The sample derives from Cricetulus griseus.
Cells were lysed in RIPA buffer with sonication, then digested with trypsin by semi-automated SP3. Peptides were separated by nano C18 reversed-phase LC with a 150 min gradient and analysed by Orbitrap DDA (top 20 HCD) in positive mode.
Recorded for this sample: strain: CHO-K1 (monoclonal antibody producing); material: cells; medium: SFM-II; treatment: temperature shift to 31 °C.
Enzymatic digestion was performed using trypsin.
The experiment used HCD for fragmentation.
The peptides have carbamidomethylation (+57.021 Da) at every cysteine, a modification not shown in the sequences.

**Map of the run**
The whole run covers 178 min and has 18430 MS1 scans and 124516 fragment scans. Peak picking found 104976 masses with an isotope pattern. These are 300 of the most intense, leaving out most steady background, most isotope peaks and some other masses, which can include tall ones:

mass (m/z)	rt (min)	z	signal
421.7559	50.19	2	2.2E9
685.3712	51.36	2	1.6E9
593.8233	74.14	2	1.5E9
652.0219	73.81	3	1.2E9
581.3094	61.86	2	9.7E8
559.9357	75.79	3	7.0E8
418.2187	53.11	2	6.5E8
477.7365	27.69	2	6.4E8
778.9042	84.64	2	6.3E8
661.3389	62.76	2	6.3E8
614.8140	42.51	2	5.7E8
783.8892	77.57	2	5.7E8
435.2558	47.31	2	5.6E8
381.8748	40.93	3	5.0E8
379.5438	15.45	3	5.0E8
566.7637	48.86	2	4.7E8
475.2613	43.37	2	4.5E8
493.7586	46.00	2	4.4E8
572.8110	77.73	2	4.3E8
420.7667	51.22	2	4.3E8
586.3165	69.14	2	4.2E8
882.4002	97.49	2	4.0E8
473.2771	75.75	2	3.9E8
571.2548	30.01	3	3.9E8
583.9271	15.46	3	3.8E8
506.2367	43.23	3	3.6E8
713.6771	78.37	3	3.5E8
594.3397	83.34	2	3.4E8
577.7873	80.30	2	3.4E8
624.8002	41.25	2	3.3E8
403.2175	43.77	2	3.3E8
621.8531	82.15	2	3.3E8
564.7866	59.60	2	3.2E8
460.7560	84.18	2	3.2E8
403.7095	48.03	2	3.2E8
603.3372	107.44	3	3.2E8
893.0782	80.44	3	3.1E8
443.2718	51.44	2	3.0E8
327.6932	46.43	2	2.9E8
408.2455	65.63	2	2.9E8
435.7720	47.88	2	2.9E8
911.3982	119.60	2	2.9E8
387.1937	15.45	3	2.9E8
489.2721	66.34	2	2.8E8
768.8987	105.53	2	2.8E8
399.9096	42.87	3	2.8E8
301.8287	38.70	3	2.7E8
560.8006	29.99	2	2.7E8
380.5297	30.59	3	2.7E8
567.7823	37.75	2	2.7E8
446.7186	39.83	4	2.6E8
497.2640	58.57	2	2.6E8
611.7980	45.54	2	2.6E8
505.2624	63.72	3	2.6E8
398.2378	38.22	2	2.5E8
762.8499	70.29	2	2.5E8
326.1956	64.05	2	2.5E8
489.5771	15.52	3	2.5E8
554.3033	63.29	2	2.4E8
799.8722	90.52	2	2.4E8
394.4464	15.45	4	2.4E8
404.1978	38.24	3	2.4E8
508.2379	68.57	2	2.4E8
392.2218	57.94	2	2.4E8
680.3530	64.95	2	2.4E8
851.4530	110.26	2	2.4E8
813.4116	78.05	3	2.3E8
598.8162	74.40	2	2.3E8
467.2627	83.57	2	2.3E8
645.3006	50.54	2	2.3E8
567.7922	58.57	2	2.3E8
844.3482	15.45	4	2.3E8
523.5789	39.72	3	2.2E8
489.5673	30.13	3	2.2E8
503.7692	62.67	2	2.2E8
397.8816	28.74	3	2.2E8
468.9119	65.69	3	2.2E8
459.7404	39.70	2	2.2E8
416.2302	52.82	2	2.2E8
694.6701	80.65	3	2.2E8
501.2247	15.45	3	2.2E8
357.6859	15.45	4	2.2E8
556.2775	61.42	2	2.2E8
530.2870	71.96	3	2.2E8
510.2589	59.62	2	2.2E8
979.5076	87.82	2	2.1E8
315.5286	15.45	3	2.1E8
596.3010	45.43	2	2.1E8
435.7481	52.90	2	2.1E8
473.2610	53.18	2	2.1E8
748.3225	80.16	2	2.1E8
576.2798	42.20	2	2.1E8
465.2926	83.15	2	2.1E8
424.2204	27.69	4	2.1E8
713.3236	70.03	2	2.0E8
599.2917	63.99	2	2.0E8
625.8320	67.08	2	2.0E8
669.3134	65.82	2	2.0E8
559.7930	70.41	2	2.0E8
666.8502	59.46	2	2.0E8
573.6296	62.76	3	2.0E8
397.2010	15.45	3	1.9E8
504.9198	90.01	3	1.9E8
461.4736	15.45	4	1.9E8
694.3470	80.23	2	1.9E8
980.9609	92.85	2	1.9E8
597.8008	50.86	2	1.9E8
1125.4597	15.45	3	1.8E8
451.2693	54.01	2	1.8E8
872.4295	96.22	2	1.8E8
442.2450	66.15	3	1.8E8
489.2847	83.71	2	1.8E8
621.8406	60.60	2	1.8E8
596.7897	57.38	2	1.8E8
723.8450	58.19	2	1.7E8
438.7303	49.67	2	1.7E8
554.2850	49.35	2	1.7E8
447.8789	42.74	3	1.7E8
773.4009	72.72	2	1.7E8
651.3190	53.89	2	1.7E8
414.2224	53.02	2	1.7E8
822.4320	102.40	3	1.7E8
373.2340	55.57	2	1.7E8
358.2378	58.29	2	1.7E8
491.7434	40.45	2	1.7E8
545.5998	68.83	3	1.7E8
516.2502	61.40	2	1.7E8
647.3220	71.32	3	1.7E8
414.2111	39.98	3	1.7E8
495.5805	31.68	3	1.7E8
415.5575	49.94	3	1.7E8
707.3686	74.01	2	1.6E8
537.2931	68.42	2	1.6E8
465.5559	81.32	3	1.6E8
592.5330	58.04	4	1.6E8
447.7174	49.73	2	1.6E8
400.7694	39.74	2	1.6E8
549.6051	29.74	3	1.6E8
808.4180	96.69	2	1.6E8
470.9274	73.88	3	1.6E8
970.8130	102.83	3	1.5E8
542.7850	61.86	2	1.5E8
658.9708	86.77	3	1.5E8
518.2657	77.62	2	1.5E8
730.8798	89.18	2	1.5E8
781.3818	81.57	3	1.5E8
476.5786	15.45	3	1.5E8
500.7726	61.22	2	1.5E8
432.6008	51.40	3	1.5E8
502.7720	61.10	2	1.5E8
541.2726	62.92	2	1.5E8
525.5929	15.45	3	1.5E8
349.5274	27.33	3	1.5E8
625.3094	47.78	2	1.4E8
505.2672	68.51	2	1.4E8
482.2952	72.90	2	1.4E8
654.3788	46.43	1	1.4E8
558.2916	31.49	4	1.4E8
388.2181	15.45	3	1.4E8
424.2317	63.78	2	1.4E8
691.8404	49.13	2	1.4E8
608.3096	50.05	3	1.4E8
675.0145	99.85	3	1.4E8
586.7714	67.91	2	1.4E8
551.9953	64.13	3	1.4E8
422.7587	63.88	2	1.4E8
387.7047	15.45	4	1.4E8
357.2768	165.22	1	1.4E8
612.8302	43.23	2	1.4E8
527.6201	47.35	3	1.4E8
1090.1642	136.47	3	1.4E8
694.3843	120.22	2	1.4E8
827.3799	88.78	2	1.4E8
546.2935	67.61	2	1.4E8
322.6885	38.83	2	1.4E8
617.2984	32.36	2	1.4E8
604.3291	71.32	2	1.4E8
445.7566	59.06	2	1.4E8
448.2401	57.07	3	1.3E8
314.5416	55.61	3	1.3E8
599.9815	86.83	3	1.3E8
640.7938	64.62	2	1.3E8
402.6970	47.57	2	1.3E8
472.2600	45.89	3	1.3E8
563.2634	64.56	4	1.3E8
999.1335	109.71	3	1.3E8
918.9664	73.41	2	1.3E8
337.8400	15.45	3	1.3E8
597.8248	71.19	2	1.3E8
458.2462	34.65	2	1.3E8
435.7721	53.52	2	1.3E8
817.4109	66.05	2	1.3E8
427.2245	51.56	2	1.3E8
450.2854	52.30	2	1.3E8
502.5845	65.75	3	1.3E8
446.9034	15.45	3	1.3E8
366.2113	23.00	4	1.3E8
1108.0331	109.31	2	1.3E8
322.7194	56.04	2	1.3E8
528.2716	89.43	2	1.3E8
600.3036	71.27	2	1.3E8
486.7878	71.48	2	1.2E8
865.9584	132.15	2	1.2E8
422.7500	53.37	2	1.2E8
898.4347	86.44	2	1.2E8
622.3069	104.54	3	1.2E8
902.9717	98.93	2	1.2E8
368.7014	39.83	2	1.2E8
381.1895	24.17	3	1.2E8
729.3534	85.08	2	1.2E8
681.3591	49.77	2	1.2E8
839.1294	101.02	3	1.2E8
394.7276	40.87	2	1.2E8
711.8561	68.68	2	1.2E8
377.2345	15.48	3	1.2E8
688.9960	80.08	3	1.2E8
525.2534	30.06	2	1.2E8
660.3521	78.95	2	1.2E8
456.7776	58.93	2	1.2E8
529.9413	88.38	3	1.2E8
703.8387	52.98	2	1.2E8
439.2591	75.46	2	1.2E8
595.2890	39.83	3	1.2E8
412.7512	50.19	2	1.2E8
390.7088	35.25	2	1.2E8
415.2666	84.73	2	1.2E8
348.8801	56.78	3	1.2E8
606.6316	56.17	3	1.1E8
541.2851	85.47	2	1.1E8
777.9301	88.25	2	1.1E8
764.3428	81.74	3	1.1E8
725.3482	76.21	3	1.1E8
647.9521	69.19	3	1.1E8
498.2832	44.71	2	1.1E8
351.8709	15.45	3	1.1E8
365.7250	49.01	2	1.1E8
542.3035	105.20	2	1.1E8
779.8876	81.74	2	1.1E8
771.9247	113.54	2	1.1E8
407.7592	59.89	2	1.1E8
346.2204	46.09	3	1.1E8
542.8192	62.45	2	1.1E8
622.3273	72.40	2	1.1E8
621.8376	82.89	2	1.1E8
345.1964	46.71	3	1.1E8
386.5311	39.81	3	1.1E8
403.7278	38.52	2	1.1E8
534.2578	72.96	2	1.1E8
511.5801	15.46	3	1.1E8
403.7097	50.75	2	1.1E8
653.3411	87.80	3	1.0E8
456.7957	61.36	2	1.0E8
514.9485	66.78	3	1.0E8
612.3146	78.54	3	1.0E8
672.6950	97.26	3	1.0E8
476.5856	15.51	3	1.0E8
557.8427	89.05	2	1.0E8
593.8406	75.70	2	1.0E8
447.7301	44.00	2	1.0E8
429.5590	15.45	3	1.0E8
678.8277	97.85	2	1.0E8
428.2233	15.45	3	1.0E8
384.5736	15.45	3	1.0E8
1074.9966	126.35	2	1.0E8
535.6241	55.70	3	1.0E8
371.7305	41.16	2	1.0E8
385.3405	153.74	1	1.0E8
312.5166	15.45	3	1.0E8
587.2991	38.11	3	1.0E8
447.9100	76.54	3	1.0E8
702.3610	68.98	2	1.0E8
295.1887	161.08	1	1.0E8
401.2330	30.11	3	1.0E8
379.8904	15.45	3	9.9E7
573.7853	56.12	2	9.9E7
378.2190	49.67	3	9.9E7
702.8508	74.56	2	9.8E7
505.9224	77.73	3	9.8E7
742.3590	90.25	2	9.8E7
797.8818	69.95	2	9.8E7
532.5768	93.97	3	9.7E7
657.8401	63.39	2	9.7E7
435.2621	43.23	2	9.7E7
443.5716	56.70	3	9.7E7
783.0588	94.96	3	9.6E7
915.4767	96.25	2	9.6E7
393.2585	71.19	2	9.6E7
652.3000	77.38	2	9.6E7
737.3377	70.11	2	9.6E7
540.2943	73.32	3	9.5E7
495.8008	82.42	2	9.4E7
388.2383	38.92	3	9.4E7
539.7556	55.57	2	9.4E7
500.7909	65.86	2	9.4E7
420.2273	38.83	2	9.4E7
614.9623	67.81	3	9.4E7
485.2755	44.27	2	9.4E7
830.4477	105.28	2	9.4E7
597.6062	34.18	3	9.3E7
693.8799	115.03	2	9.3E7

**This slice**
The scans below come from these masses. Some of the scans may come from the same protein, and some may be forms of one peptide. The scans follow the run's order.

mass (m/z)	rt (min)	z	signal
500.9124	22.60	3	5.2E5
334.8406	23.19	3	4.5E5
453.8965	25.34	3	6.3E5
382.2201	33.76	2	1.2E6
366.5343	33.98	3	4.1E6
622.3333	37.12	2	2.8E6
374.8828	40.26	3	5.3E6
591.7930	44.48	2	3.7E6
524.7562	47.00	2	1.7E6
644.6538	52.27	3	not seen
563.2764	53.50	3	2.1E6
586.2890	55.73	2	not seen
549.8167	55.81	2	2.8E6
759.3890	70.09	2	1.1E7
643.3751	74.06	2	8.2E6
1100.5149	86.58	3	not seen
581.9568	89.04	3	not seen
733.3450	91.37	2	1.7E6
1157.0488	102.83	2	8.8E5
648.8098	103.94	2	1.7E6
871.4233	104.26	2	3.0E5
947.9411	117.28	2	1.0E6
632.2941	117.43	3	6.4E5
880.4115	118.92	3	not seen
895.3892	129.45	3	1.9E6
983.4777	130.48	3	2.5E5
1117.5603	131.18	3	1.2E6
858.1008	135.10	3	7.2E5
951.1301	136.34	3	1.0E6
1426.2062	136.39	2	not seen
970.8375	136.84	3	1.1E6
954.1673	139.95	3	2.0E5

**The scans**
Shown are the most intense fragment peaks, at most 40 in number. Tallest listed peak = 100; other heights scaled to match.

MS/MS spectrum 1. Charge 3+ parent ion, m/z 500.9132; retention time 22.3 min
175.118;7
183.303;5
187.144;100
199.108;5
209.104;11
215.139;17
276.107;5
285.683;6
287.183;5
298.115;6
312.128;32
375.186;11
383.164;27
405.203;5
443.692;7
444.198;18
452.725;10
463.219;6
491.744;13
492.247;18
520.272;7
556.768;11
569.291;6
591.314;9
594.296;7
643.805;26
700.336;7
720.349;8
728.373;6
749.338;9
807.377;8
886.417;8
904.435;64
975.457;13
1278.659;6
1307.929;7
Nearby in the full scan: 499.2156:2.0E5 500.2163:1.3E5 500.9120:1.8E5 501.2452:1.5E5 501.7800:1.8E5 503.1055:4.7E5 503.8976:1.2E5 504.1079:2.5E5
Annotation:
187.14  a2
209.10  int. HA
215.14  b2
312.13  int. SSH
383.16  int. SSHA
452.73  y9++
520.27  y5
556.77  y11++
591.31  y6
643.81  y13++
700.34  y14++
720.35  y7
807.38  y8
886.42  y9-H2O
904.44  y9
975.46  y10
Shortlist:
#1 TLSSHAPSEATNSAK | confident, 99%
Source protein: Sorting nexin-1 (Snx1, G3H530)

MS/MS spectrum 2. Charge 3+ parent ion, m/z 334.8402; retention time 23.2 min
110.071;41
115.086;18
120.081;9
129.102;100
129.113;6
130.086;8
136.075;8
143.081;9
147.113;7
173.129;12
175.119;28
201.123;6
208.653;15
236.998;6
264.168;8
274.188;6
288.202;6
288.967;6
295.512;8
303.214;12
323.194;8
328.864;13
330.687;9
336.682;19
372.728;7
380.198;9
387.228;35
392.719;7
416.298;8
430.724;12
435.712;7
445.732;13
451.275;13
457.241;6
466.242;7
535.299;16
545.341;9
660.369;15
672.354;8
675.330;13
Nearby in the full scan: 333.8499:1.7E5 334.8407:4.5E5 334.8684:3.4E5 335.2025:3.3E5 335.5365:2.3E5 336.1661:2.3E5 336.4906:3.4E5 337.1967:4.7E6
Annotation:
110.07  imm(H)
115.09  a2
120.08  imm(F)
129.11  imm(R)
143.08  b2
175.12  y1
274.19  y2
336.68  y5++
380.20  y6++
430.72  y7++
466.24  y8++
535.30  y4
672.35  y5
Shortlist:
#1 AATSHFNVR | confident, 99%
Source protein: N-acetylgalactosamine kinase (H671_6g15682, A0A061I297)

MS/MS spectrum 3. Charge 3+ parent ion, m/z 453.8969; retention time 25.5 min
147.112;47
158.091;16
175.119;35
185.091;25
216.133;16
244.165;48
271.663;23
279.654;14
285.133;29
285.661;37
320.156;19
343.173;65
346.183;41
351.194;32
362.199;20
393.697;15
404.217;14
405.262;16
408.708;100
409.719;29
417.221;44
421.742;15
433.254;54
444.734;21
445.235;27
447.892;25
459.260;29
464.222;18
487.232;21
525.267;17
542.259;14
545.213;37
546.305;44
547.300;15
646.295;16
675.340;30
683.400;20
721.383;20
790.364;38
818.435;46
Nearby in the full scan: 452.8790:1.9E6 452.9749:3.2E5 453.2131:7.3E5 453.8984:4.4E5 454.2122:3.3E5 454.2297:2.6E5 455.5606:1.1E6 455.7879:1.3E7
Annotation:
147.11  y1
185.09  a2
216.13  y2-H2O
320.16  b6++
362.20  y4
409.72  y8++
447.89  p-H2O+++
525.27  y5
542.26  b5
721.38  y7
818.44  y8
Shortlist:
#1 PDNSKPPVYGASK | tentative, 60%
Source protein: Fumarylacetoacetase (Fah, A0A3L7HX59), if the peptide is right

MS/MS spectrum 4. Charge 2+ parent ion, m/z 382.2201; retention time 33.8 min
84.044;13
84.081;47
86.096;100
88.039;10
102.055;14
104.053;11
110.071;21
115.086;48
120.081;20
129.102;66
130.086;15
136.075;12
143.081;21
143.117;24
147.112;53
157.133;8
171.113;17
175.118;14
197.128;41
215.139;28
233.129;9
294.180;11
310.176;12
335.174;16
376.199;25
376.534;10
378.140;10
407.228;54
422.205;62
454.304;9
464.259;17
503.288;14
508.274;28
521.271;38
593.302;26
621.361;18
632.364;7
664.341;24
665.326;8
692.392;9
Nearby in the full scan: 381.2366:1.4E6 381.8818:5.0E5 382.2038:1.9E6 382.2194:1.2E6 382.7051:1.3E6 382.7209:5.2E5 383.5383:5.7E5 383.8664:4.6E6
Annotation:
84.08  imm(K-NH3)
86.10  imm(L/I)
115.09  a2
129.10  y1-H2O
130.09  y1-NH3
136.08  imm(Y)
143.08  b2
147.11  y1
310.18  y2
407.23  y3
508.27  y4
621.36  y5
692.39  y6
Shortlist:
#1 AAITPYK | confident, 99%
Source protein: Gag polyprotein (gag, A0A7T1TE35)

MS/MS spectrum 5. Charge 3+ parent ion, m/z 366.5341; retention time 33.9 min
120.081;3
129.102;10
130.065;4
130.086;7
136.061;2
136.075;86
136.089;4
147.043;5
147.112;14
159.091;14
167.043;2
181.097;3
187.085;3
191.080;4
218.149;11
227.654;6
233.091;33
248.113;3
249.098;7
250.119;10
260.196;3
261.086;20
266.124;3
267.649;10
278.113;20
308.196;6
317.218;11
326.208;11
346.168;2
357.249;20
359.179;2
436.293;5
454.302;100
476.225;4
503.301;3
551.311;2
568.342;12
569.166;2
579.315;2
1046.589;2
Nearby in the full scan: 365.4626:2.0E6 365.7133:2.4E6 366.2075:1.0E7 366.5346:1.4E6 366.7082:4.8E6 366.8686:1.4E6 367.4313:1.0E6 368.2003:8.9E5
Annotation:
129.10  y1-H2O
130.09  y1-NH3
147.11  y1
227.65  y4++
260.20  y2
308.20  int. IPP
357.25  y3
436.29  y4-H2O
454.30  y4
Shortlist:
#1 NGSSANIPPLK | fairly confident, 90%
Source protein: Clustered mitochondria protein homolog (Cluh, A0A9J7GCB7)

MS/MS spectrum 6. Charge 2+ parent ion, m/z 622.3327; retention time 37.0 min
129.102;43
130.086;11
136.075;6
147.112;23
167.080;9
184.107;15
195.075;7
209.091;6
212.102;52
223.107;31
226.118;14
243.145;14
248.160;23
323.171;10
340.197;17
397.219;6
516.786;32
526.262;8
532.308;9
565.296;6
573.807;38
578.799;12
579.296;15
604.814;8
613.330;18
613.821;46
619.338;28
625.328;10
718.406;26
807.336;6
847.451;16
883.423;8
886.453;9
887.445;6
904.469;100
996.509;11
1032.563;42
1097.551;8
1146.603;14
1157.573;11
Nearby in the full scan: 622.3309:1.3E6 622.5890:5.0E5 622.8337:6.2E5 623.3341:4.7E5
Annotation:
129.10  y1-H2O
130.09  y1-NH3
147.11  y1
184.11  a2
195.08  b2-NH3
212.10  b2
243.15  int. NK
248.16  y2
323.17  b3-NH3
340.20  b3
397.22  b4
516.79  y10++
526.26  b5
532.31  y5
565.30  y11-NH3++
573.81  y11++
613.33  p-H2O++
613.82  p-NH3++
619.34  y6
625.33  b6
718.41  y7
847.45  y8
883.42  b9
886.45  y9-H2O
887.45  y9-NH3
904.47  y9
996.51  b10
1032.56  y10
1097.55  b11
1146.60  y11
Shortlist:
#1 PNKGEVSGNLTK | confident, 99%
Source protein: Gag polyprotein (gag, A0A7T1TE35)

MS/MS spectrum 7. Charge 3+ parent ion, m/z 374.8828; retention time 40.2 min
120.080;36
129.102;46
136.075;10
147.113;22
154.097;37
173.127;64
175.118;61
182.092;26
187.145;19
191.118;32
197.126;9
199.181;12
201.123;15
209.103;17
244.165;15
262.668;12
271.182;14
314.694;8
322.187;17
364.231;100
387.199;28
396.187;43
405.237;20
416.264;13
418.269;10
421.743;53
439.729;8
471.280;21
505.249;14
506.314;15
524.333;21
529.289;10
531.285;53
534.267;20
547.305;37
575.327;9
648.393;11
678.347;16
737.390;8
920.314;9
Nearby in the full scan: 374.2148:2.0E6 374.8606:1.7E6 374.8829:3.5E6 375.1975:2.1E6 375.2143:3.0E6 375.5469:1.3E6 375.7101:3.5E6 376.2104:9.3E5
Annotation: -
Shortlist: unidentified

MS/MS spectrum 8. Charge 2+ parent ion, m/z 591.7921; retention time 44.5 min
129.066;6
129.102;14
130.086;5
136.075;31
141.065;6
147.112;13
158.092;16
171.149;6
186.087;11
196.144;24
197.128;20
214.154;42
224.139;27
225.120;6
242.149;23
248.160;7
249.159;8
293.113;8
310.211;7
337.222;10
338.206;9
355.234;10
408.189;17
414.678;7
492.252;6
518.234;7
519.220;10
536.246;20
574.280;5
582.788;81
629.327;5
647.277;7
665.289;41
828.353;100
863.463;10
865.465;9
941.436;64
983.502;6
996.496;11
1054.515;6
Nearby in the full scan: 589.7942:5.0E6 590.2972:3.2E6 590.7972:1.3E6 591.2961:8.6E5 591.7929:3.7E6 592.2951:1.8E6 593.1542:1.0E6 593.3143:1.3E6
Annotation:
129.10  y1-H2O
130.09  y1-NH3
136.08  imm(Y)
147.11  y1
214.15  a2
224.14  b2-H2O
225.12  b2-NH3
242.15  b2
248.16  y2
293.11  int. YE
337.22  b3-H2O
338.21  b3-NH3
355.23  b3
408.19  y3
414.68  y6++
518.23  y4-H2O
519.22  y4-NH3
536.25  y4
582.79  p-H2O++
629.33  b5-H2O
647.28  y5-H2O
665.29  y5
828.35  y6
941.44  y7
1054.52  y8
Shortlist:
#1 QLIYEQCTK | confident, 99%
Source protein: Gag polyprotein (gag, A0A7T1TE35)

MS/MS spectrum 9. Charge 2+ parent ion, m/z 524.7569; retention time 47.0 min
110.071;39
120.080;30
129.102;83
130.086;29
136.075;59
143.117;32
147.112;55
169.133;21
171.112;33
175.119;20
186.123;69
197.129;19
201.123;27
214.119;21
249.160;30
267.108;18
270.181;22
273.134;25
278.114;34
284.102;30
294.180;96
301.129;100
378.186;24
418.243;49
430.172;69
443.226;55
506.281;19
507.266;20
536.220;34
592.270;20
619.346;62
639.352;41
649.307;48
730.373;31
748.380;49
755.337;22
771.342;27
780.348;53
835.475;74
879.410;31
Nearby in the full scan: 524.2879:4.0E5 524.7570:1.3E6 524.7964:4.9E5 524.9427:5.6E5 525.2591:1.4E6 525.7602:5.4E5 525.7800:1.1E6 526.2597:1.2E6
Annotation:
110.07  imm(H)
120.08  imm(F)
129.10  y1-H2O
130.09  y1-NH3
136.08  imm(Y)
147.11  y1
267.11  int. HE
273.13  a2
294.18  y2
301.13  b2
430.17  b3
443.23  y7++
619.35  y5
730.37  y6-H2O
748.38  y6
755.34  b6
Shortlist:
#1 YHEPIDFK | leaning, 80%
#2 YHEPLDFK | doubtful, 15%
Source protein: Gag polyprotein (gag, A0A7T1TE35)

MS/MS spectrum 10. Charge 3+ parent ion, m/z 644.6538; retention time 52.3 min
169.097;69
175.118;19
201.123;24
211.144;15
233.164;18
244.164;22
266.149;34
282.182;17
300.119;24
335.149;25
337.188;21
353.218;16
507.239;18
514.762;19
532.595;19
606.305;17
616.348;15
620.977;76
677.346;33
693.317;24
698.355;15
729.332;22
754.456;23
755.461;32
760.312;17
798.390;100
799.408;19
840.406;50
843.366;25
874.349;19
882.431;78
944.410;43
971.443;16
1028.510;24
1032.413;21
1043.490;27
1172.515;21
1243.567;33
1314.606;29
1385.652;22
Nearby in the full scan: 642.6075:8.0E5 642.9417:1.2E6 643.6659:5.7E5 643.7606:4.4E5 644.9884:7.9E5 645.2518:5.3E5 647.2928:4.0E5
Annotation:
169.10  b2
175.12  y1
201.12  int. VT
211.14  int. PL
266.15  b3
282.18  int. APL
337.19  b4
353.22  int. APLA
620.98  y19+++
693.32  y14++
729.33  y7
798.39  y16++
843.37  y8
882.43  y18++
944.41  y9
1043.49  y10
1172.52  y11
1243.57  y12
1314.61  y13
1385.65  y14
Shortlist:
#1 APPAPLAAAEVTNSGHSGER | confident, 99%
Source protein: Inner nuclear membrane protein Man1 (Lemd3, A0A9J7F616)
Probable second peptide in the scan: DTTMYAVSADSK [z=2] - y5 507.24, y6 606.31, y7 677.35, y8 840.41, y9 971.44

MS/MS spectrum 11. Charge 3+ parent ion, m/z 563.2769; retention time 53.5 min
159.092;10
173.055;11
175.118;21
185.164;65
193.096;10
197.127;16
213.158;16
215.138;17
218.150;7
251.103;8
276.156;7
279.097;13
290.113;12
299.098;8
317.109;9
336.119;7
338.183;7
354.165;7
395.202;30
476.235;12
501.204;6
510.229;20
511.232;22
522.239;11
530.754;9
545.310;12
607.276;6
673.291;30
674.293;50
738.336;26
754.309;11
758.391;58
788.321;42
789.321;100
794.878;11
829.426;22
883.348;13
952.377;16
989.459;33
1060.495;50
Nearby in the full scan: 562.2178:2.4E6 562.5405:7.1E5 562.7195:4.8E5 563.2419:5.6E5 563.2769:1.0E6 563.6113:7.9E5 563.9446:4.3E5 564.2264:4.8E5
Annotation:
175.12  y1
185.16  a2
213.16  b2
317.11  int. GGDS
338.18  y2
522.24  y9-NH3++
530.75  y9++
738.34  y14++
758.39  y6
794.88  y15++
829.43  y7
989.46  y8
1060.50  y9
Shortlist:
#1 VLGGDSVACAPVSHYR | confident, 99%
Source protein: GRAM domain-containing protein 3 (I79_003936, G3H1B1)

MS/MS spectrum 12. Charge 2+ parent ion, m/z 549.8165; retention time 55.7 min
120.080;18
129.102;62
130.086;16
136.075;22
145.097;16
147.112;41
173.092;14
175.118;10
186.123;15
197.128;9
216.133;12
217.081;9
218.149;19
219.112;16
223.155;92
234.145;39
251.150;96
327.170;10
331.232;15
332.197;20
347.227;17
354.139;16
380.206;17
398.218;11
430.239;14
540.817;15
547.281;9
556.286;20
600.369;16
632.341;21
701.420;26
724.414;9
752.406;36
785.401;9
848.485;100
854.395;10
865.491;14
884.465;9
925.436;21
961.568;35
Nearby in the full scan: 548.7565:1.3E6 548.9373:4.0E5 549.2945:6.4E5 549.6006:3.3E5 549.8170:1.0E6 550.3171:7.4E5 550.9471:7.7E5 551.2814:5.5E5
Annotation:
120.08  imm(F)
129.10  y1-H2O
130.09  y1-NH3
147.11  y1
197.13  int. PV
216.13  y2-H2O
223.16  a2
234.15  y2
251.15  b2
327.17  b6++
347.23  y3
380.21  b3-H2O
398.22  b3
540.82  p-H2O++
556.29  b5
600.37  y6
701.42  y7
724.41  a7
752.41  b7
848.49  y8
865.49  b8
961.57  y9
Shortlist:
#1 HLFTGPVLSK | confident, 99%
Source protein: Fumarylacetoacetase (Fah, A0A3L7HX59)

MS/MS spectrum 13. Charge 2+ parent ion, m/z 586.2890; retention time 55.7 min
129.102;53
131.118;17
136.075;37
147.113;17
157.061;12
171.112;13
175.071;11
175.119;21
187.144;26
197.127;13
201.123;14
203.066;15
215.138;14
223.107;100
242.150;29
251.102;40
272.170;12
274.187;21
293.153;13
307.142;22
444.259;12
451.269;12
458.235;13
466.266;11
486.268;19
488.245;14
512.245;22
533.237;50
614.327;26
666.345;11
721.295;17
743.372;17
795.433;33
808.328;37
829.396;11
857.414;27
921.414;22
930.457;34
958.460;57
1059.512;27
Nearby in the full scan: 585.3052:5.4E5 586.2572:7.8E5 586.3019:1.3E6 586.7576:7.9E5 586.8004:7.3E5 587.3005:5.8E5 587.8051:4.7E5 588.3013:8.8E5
Annotation:
171.11  a2
175.12  y1
274.19  y2
486.27  y4
Shortlist:
#1 PTMLQDPDVR | tentative, 40%
#2 SSRDSGMKFR isolated at M+1 | doubtful, 15%
Source protein: Sorting nexin-1 (Snx1, G3H530), if the peptide is right

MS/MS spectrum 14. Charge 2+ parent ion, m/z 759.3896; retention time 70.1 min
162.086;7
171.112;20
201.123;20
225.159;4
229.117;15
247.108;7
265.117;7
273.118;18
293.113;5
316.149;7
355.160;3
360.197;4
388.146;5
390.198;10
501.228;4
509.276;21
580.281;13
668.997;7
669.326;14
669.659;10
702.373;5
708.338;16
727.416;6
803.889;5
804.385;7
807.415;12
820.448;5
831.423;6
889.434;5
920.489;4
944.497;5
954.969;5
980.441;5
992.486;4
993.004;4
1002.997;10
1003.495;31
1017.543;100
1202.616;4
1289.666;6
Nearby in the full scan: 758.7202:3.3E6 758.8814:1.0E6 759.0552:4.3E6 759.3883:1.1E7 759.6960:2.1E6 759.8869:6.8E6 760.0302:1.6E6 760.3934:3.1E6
Annotation:
201.12  a2
229.12  b2
273.12  int. SGQ
316.15  b3
355.16  b4-H2O
360.20  y4
501.23  b5
509.28  y10++
580.28  y6
708.34  y7
920.49  y9
1017.54  y10
1202.62  y12
Shortlist:
#1 DISGQPLVQGYGGAR | confident, 99%
Source protein: Gag polyprotein (gag, A0A7T1TE35)

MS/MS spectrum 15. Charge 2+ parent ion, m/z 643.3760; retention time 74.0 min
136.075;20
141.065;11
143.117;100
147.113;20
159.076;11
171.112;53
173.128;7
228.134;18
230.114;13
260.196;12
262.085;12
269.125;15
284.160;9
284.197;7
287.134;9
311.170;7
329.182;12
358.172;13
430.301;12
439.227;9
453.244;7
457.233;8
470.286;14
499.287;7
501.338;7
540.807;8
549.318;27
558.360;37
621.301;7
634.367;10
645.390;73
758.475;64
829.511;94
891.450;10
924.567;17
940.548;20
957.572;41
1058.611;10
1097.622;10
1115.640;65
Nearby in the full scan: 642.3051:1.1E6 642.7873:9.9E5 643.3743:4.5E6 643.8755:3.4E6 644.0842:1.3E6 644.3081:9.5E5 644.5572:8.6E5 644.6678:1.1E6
Annotation:
141.07  int. GT-H2O
143.12  a2
147.11  y1
159.08  int. GT
171.11  b2
228.13  b3
230.11  int. TQ
260.20  y2
269.13  int. GTQ-H2O
284.20  int. GLL
287.13  int. GTQ
311.17  b4-H2O
329.18  b4
358.17  int. GTQA
430.30  y4
439.23  b5-H2O
470.29  y10-H2O++
501.34  y5
549.32  y12-H2O++
558.36  y6
634.37  p-H2O++
645.39  y7
758.48  y8
829.51  y9
940.55  y10-NH3
957.57  y10
1058.61  y11
1097.62  y12-H2O
1115.64  y12
Shortlist:
#1 AVGTQALSGAGLLK | confident, 99%
Source protein: Sorting nexin-1 (Snx1, G3H530)

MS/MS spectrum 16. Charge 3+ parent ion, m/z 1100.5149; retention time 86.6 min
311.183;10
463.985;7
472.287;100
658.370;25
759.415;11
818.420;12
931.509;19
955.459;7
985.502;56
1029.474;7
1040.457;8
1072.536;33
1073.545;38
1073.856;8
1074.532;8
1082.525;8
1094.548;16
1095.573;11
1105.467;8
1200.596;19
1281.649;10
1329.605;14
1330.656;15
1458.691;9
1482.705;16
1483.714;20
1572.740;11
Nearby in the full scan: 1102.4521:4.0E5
Annotation:
311.18  b3
472.29  y4
658.37  y5
759.42  y6
818.42  b8
931.51  b9
985.50  y8
1040.46  b19-NH3++
1072.54  y9
1073.55  y9 M+1
1200.60  y10
1482.71  b14
1483.71  b14 M+1
Shortlist:
#1 GPRPQGPQIYGAMEDQNQEQSPETWPSLR isolated at M+3 | leaning, 65%
#2 GPRPQGPQIYGAMEDQN[+0.9840]QEQSPETWPSLR isolated at M+2 | doubtful, 15%
#3 GPRPQGPQIYGAMEDQNQ[+0.9840]EQSPETWPSLR isolated at M+2 | doubtful, 10%
Source protein: Gag polyprotein (gag, A0A7T1TE35)

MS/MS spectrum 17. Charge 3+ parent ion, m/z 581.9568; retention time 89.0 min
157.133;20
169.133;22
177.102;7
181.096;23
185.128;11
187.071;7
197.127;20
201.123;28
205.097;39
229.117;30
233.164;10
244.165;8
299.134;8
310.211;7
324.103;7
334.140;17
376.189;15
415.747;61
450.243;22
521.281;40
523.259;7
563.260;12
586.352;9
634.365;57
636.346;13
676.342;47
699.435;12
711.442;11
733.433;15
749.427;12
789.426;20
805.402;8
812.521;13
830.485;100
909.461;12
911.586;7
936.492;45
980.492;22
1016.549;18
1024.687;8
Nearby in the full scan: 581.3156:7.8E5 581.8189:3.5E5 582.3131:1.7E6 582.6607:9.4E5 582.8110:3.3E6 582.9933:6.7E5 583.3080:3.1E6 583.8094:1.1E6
Annotation:
157.13  a2
185.13  b2
805.40  y6
Shortlist:
#1 AIANGQAALEMLQEER | tentative, 60%
Source protein: Gag polyprotein (gag, A0A7T1TE35), if the peptide is right
Probable second peptide in the scan: VEFILEQMR [z=2] - b2 229.12, b3 376.19, y4 563.26, y5 676.34, y6 789.43, y7 936.49

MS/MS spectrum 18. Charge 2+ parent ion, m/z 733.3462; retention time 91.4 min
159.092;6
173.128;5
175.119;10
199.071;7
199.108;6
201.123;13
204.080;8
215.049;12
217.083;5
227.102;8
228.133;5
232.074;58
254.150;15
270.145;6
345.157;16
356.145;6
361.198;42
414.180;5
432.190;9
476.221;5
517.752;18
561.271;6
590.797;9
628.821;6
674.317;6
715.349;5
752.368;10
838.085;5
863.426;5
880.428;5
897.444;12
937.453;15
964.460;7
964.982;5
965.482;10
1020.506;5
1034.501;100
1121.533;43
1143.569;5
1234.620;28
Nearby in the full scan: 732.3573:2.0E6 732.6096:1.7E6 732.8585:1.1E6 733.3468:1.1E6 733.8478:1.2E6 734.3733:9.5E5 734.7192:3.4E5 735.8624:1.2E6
Annotation:
159.09  imm(W)
173.13  int. LS-CO
175.12  y1
201.12  int. LS
204.08  a2
232.07  b2
345.16  b3
361.20  y2
414.18  b4-H2O
432.19  b4
476.22  y3
517.75  y8++
561.27  y9++
674.32  int. PGQYLD
752.37  y5
880.43  y6
937.45  y7
1034.50  y8
1121.53  y9
1234.62  y10
Shortlist:
#1 ACLSPGQYLDWR | confident, 99%
Source protein: Gag polyprotein (gag, A0A7T1TE35)

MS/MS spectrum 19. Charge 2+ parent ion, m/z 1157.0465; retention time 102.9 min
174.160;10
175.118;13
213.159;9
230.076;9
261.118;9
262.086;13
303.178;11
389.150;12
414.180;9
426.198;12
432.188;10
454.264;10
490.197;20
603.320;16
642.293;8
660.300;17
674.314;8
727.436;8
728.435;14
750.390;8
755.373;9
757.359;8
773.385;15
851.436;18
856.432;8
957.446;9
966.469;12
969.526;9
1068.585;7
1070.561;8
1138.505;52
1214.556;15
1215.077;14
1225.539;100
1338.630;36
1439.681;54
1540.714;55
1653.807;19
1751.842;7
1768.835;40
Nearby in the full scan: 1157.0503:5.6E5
Annotation:
175.12  y1
262.09  int. TC
303.18  y2
389.15  int. CID
414.18  b4-H2O
432.19  b4
490.20  int. TCID
603.32  y5
642.29  b6-H2O
660.30  b6
750.39  y6
755.37  b7-H2O
773.39  b7
851.44  y7
856.43  b8-H2O
966.47  y8
1070.56  b10-H2O
1138.51  y10
1225.54  y11
1338.63  y12
1439.68  y13
1540.71  y14
1653.81  y15
1768.84  y16
Shortlist:
#1 AVTCIDLTTLSGDDTFSNVQR | confident, 99%
Source protein: Deoxyribose-phosphate aldolase (Dera, A0A8C2MX69)

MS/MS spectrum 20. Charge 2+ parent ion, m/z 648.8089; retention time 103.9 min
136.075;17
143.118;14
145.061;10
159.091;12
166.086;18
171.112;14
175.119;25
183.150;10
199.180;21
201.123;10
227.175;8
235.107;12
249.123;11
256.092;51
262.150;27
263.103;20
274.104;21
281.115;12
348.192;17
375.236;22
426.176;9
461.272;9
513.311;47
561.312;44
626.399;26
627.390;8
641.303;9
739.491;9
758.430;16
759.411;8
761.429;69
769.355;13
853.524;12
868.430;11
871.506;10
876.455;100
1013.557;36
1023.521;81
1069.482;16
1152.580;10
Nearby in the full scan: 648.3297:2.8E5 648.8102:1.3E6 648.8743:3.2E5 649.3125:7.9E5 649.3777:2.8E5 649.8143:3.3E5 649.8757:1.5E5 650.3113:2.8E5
Annotation:
145.06  b2
159.09  imm(W)
175.12  y1
201.12  int. LS
235.11  int. FD-CO
256.09  b3-H2O
262.15  y2
263.10  int. FD
274.10  b3
375.24  y3
561.31  y4
761.43  y6
876.46  y7
1023.52  y8
1152.58  y9
Shortlist:
#1 GSEFDLSWISR | confident, 99%
Source protein: Deoxyribose-phosphate aldolase (Dera, A0A8C2MX69)

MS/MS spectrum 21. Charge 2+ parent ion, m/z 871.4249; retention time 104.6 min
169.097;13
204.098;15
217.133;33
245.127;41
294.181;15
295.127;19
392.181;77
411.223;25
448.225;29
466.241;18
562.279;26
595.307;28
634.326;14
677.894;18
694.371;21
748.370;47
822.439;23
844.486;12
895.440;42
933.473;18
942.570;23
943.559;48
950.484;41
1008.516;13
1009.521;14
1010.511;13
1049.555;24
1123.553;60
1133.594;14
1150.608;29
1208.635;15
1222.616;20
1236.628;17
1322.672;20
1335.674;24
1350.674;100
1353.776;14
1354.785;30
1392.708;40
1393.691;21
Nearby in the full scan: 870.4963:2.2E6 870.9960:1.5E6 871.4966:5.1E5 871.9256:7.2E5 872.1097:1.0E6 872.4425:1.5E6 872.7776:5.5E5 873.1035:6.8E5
Annotation:
295.13  y2
392.18  y3
562.28  b10++
1009.52  b9
1123.55  b10
1208.64  a11
1236.63  b11
1350.67  b12
Shortlist:
#1 LTRPGSSYFNLNPFE | fairly confident, 85%
Source protein: DnaJ homolog subfamily C member 8 (Dnajc8, G3H1Z4)

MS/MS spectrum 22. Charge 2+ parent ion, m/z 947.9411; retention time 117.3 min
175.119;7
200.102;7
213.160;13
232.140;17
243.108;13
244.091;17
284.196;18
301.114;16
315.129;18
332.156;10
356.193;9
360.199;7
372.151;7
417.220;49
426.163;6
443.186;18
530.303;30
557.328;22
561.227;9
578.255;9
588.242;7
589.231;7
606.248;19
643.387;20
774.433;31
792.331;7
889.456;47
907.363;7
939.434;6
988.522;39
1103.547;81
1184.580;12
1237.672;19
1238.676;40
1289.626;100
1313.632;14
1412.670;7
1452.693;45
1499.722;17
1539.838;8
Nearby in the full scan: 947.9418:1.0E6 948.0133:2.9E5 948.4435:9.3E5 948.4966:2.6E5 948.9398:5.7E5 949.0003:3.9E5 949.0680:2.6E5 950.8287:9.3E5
Annotation:
175.12  y1
200.10  b3
232.14  y2
243.11  int. GQG
244.09  int. DQ
284.20  int. LLG
301.11  int. GDQ
315.13  b4
356.19  int. LGQG
360.20  y3
372.15  int. AGDQ
417.22  y4
426.16  b5-NH3
443.19  b5
530.30  y5
578.26  a6
588.24  b6-H2O
589.23  b6-NH3
606.25  b6
643.39  y6
774.43  y7
792.33  b7
889.46  y8
907.36  b8
939.43  p-NH3++
988.52  y9
1103.55  y10
1289.63  y11
1452.69  y12
Shortlist:
#1 AAGDQYWDVDMLLGQGR | confident, 99%
Source protein: Gag polyprotein (gag, A0A7T1TE35)

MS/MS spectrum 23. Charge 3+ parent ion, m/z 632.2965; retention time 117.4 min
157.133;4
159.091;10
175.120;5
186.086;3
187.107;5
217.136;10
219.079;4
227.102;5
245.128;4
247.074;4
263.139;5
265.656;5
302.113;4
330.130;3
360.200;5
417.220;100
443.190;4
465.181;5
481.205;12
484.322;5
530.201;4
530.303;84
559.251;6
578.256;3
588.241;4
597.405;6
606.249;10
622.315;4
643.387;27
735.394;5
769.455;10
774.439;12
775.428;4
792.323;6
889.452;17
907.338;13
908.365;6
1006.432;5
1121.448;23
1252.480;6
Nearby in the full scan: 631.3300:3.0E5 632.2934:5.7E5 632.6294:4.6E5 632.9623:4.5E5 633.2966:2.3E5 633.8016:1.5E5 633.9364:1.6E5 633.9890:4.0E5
Same neutral mass as scan 22, at another charge and at about the same time. Recurring here: scan 22's b7, y1, y3, y4, y5, y6, y7 and y8.
Annotation:
159.09  imm(W)
175.12  y1
186.09  int. GQ
219.08  int. DM-CO
247.07  int. DM
265.66  y5++
302.11  int. WD
330.13  int. DVD
360.20  y3
417.22  y4
443.19  b5
530.30  y5
578.26  a6
588.24  b6-H2O
606.25  b6
643.39  y6
774.44  y7
792.32  b7
889.45  y8
1006.43  b9
1121.45  b10
1252.48  b11
Shortlist:
#1 AAGDQYWDVDMLLGQGR | confident, 99%
Source protein: Gag polyprotein (gag, A0A7T1TE35)

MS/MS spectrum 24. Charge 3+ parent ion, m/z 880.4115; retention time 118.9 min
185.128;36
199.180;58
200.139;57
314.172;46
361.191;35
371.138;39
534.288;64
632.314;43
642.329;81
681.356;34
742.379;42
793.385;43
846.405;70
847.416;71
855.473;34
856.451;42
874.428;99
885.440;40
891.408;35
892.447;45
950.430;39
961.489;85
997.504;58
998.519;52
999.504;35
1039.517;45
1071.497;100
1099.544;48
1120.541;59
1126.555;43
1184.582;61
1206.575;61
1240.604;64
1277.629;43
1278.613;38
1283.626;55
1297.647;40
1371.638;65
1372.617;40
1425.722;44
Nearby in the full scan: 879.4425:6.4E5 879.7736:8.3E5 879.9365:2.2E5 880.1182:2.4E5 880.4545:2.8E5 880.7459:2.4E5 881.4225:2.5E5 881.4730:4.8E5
Annotation:
200.14  a2
371.14  b3-NH3
885.44  y7
961.49  y17++
1071.50  y9
1184.58  y10
1297.65  y11
1425.72  y12
Shortlist:
#1 QVCEEAPDNAVQLLGELMNQSHR isolated at M+1 | leaning, 65%
#2 Q[+0.9840]VCEEAPDNAVQLLGELMNQSHR | doubtful, 20%
#3 QVCEEAPDN[+0.9840]AVQLLGELMNQSHR | doubtful, 5%
Source protein: N-acetylgalactosamine kinase (H671_6g15682, A0A061I297)

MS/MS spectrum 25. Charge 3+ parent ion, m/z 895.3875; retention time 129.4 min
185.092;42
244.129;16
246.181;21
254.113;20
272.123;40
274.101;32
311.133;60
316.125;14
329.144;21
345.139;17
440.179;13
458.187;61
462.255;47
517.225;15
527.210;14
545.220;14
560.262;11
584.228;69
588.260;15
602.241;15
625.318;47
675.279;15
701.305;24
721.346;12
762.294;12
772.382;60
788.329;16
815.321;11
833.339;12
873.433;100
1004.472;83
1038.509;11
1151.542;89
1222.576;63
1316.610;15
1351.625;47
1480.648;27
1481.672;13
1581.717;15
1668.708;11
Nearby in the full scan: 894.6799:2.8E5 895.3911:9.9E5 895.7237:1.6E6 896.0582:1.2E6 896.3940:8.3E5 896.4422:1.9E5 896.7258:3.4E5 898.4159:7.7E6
Annotation:
185.09  b2
244.13  a3
246.18  y2
254.11  b3-H2O
272.12  b3
274.10  int. SGE
311.13  b4-H2O
329.14  b4
345.14  int. ASGE
440.18  b5-H2O
458.19  b5
462.26  y4
517.23  a6
527.21  b6-H2O
545.22  b6
584.23  b7-H2O
602.24  b7
625.32  y5
701.31  b8
772.38  y6
873.43  y7
1004.47  y8
1151.54  y9
1222.58  y10
1351.63  y11
1581.72  y13
Shortlist:
#1 [+42.0106]-AASGESGVSGGGGSTEEAFMTFYSEVK | confident, 99%
Source protein: DnaJ homolog subfamily C member 8 (Dnajc8, G3H1Z4)

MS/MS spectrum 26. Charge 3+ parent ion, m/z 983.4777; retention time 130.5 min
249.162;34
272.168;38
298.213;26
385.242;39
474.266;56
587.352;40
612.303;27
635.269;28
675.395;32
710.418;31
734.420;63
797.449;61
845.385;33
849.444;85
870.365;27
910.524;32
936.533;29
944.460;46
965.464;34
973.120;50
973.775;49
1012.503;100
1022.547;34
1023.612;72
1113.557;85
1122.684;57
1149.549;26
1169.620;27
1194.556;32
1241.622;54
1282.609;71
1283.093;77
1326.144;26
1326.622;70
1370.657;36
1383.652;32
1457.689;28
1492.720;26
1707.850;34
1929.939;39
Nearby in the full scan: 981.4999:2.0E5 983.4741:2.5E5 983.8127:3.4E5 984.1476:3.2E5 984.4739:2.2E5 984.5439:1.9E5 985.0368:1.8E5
Annotation:
298.21  b3
385.24  b4
474.27  y4
587.35  y5
612.30  y10-H2O++
734.42  y6
849.44  y7
965.46  y16++
1012.50  y8
1113.56  y9
1241.62  y10
1282.61  y22++
1370.66  y11
1457.69  y12
1929.94  y16
Shortlist:
#1 ALLSPDGVHEPFDLSEQTYDFLGEIR | fairly confident, 90%
Source protein: Nephrocystin-1 (I79_003470, G3H022)

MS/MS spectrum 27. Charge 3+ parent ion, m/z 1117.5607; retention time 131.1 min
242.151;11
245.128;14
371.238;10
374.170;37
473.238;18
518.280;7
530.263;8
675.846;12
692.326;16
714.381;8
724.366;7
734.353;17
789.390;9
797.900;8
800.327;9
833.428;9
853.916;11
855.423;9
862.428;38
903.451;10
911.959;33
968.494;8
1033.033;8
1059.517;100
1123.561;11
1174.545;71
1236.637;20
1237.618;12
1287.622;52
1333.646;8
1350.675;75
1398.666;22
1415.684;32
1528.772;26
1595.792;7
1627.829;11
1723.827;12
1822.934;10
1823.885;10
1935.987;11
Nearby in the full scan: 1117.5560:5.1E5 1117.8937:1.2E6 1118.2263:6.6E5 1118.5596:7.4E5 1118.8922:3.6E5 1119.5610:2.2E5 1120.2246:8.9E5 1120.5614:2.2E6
Compared with scan 21, this peptide measures about 1608.83 Da heavier. Recurring here: scan 21's b10, b11 and b12.
Annotation:
242.15  int. LQ
245.13  int. PF
371.24  b3
374.17  int. PFE
473.24  int. PFEV
518.28  y4
530.26  y9++
675.85  b12++
714.38  int. PFEVLQ
724.37  b13++
734.35  y6
789.39  b14-NH3++
797.90  b14++
833.43  y7
853.92  b15-NH3++
862.43  b8
903.45  b16-NH3++
911.96  b16++
968.49  b17++
1059.52  y9
1123.56  b10
1174.55  y10
1236.64  b11
1287.62  y11
1333.65  b12-NH3
1350.68  b12
1398.67  y12-NH3
1415.68  y12
1528.77  y13
1627.83  y14
1723.83  b15
1822.93  b16
1935.99  b17
Shortlist:
#1 LTRPGSSYFNLNPFEVLQIDPEVTDEEIK | confident, 99%
Source protein: DnaJ homolog subfamily C member 8 (Dnajc8, G3H1Z4)

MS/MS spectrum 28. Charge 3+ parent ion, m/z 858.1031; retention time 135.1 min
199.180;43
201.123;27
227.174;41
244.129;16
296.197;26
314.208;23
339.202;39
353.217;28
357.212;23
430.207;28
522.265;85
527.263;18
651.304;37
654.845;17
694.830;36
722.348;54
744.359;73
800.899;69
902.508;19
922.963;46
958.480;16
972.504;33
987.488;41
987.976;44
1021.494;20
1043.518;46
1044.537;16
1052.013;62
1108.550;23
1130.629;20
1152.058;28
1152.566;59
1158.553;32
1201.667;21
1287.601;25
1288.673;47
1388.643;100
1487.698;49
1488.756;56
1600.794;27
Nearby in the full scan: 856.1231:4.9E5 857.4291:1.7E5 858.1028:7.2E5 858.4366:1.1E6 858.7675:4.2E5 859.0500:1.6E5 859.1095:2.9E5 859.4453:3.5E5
Annotation:
199.18  int. LL-CO
201.12  int. SL
227.17  int. LL
244.13  int. GVS
296.20  int. LVT-H2O
314.21  int. LVT
339.20  b4-H2O
357.21  b4
430.21  y7++
522.27  y4
651.30  y5
694.83  y12++
722.35  y6
744.36  y13++
800.90  y14++
922.96  y16++
972.50  b9
987.49  y17++
1043.52  y9
1052.01  y18++
1108.55  y19++
1152.06  y20++
1152.57  y20++ M+1
1158.55  y10
1287.60  y11
1388.64  y12
1487.70  y13
1600.79  b15
Shortlist:
#1 LGVSLEEMLLVTEDALHAEPYSR | confident, 99%
Source protein: N-acetylgalactosamine kinase (H671_6g15682, A0A061I297)

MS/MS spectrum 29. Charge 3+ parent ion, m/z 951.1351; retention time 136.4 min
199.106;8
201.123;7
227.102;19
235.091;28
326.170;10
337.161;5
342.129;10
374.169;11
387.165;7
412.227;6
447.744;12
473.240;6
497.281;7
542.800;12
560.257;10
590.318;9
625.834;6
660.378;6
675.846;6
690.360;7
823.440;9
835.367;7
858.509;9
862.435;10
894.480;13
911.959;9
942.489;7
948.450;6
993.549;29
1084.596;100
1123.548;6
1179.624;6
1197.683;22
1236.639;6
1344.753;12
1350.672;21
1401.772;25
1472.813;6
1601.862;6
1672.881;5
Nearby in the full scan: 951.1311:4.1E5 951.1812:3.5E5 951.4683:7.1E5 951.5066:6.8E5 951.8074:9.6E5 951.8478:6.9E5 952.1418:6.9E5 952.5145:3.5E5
Compared with scan 27, the neutral mass is about 499.28 Da lighter. The peaks in common include scan 27's b8, b10, b11, b12, b12++ and b16++.
Annotation:
235.09  y2
560.26  y5
675.85  b12++
862.44  b8
911.96  b16++
1123.55  b10
1236.64  b11
1350.67  b12
Shortlist:
#1 LTRPGSSYFNLNPFEVLQIDPEVTD | fairly confident, 90%
Source protein: DnaJ homolog subfamily C member 8 (Dnajc8, G3H1Z4)

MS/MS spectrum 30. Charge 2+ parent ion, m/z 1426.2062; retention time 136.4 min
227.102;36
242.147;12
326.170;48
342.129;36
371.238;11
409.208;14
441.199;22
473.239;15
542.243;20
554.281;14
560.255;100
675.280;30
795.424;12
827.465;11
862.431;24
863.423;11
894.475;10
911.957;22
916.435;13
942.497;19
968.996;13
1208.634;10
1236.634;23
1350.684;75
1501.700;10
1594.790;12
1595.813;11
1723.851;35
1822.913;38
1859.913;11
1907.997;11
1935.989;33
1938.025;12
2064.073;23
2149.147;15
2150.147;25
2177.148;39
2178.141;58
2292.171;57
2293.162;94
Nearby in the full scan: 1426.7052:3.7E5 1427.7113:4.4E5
Same neutral mass as scan 29, in a different charge state and at about the same time. The peaks in common include that scan's b8, b11, b12, b16++ and y5.
Annotation:
227.10  int. PE
242.15  int. LQ
326.17  int. IDP
342.13  int. DPE
371.24  b3
441.20  int. DPEV
473.24  int. PFEV
542.24  y5-H2O
560.26  y5
675.28  y6
862.43  b8
911.96  b16++
916.44  y8
1208.63  a11
1236.63  b11
1350.68  b12
1594.79  b14
1723.85  b15
1822.91  b16
1908.00  a17
1935.99  b17
2064.07  b18
2149.15  a19
2150.15  a19 M+1
2177.15  b19
2178.14  b19 M+1
2292.17  b20
2293.16  b20 M+1
Shortlist:
#1 LTRPGSSYFNLNPFEVLQIDPEVTD | fairly confident, 90%
Source protein: DnaJ homolog subfamily C member 8 (Dnajc8, G3H1Z4)

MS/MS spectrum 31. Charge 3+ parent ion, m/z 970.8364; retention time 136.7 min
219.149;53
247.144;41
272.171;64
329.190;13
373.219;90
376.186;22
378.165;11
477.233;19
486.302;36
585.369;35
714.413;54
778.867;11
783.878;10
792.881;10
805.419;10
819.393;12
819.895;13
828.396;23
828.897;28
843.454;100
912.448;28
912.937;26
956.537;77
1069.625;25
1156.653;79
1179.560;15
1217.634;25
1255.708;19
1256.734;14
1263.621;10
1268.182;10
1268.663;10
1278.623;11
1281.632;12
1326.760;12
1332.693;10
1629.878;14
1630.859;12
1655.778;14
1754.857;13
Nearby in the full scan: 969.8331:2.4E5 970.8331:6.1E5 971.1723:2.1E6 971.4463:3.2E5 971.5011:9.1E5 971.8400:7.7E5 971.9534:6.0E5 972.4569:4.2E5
Annotation:
219.15  a2
247.14  b2
272.17  y2
373.22  y3
376.19  b3
378.17  int. FET
477.23  b4
486.30  y4
585.37  y5
714.41  y6
783.88  b14-H2O++
792.88  b14++
819.39  b15-H2O++
819.90  b15-H2O++ M+1
828.40  b15++
828.90  b15++ M+1
843.45  y7
912.45  b17-H2O++
912.94  b17-NH3++
956.54  y8
1069.63  y9
1156.65  y10
1217.63  y22++
1281.63  b11
1326.76  y12
1332.69  y24++
1629.88  y15
1655.78  b15
1754.86  b16
Shortlist:
#1 VFETPQEIHTVSSEAVSLLEEVITPR | confident, 99%
Source protein: RNA cytidine acetyltransferase (Nat10, G3GYY4)

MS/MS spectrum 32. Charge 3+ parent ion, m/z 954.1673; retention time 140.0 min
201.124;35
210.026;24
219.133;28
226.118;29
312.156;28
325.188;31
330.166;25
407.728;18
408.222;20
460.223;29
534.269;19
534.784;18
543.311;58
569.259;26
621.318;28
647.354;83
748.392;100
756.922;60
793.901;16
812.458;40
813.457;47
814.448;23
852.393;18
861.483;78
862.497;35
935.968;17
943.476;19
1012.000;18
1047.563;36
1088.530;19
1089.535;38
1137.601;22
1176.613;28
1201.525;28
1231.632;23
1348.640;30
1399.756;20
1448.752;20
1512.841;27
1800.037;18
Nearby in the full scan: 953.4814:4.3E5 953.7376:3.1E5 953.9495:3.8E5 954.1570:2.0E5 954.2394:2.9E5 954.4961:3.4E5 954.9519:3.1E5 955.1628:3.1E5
Annotation:
201.12  int. SL
312.16  b3-H2O
330.17  b3
647.35  y5
748.39  y6
756.92  b13++
861.48  y7
1047.56  y8
1137.60  y19++
1176.61  y9
1348.64  y11
1399.76  b12
1512.84  b13
Shortlist:
#1 ESLAWLSLIKEELGDEWLTPDLFR | fairly confident, 90%
Source protein: Deoxyribose-phosphate aldolase (Dera, A0A8C2MX69)

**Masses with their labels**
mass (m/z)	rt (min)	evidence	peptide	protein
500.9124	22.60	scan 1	TLSSHAPSEATNSAK	Snx1
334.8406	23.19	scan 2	AATSHFNVR	N-acetylgalactosamine kinase (A0A061I297)
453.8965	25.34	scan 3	PDNSKPPVYGASK (uncertain)	Fah, if the peptide is right
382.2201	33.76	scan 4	AAITPYK	gag
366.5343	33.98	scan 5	NGSSANIPPLK	Cluh
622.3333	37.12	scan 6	PNKGEVSGNLTK	gag
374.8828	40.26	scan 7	unassigned	-
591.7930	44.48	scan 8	QLIYEQCTK	gag
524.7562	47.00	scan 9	YHEPIDFK (I or L uncertain)	gag
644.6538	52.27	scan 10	APPAPLAAAEVTNSGHSGER	Lemd3
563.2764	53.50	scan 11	VLGGDSVACAPVSHYR	GRAM domain-containing protein 3 (G3H1B1)
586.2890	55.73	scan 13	PTMLQDPDVR (only a guess)	Snx1, if the peptide is right
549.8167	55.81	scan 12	HLFTGPVLSK	Fah
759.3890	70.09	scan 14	DISGQPLVQGYGGAR	gag
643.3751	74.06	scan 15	AVGTQALSGAGLLK	Snx1
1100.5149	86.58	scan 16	GPRPQGPQIYGAMEDQNQEQSPETWPSLR isolated at M+3 (uncertain)	gag
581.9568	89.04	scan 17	AIANGQAALEMLQEER (uncertain)	gag, if the peptide is right
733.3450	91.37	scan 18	ACLSPGQYLDWR	gag
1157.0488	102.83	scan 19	AVTCIDLTTLSGDDTFSNVQR	Dera
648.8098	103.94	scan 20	GSEFDLSWISR	Dera
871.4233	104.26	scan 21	LTRPGSSYFNLNPFE	Dnajc8
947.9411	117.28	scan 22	AAGDQYWDVDMLLGQGR	gag
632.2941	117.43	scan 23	AAGDQYWDVDMLLGQGR	gag
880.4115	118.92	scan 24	QVCEEAPDNAVQLLGELMNQSHR isolated at M+1 (uncertain)	N-acetylgalactosamine kinase (A0A061I297)
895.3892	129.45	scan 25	[+42.0106]-AASGESGVSGGGGSTEEAFMTFYSEVK	Dnajc8
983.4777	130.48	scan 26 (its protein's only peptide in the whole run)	ALLSPDGVHEPFDLSEQTYDFLGEIR	Nephrocystin-1 (G3H022) (rests on one peptide)
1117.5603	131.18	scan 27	LTRPGSSYFNLNPFEVLQIDPEVTDEEIK	Dnajc8
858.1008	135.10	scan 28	LGVSLEEMLLVTEDALHAEPYSR	N-acetylgalactosamine kinase (A0A061I297)
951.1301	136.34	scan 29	LTRPGSSYFNLNPFEVLQIDPEVTD	Dnajc8
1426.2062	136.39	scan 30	LTRPGSSYFNLNPFEVLQIDPEVTD	Dnajc8
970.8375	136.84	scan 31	VFETPQEIHTVSSEAVSLLEEVITPR	Nat10
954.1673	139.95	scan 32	ESLAWLSLIKEELGDEWLTPDLFR	Dera

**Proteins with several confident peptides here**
- Scans 1 and 15: 2 peptides of Sorting nexin-1 (Snx1, G3H530). These scans cover residues 112-126 and 273-286 of its 522 residues. Scan 13 may belong here too.
- Scans 2, 24 and 28: 3 peptides of N-acetylgalactosamine kinase (H671_6g15682, A0A061I297). These scans cover residues 265-273, 305-327 and 377-399 of its 488 residues.
- Scans 4, 6, 8, 9, 14, 16, 18, 22 and 23: 8 peptides of Gag polyprotein (gag, A0A7T1TE35). These scans cover residues 246-253, 295-306, 322-338, 366-377, 413-421, 425-431, 523-537 and 544-572 of its 596 residues. Scan 17 may belong here too.
- Scans 19, 20 and 32: 3 peptides of Deoxyribose-phosphate aldolase (Dera, A0A8C2MX69). These scans cover residues 7-17, 50-70 and 264-287 of its 318 residues.
- Scans 21, 25, 27, 29 and 30: 4 peptides of DnaJ homolog subfamily C member 8 (Dnajc8, G3H1Z4). These scans cover residues 2-28 and 46-74 of its 253 residues.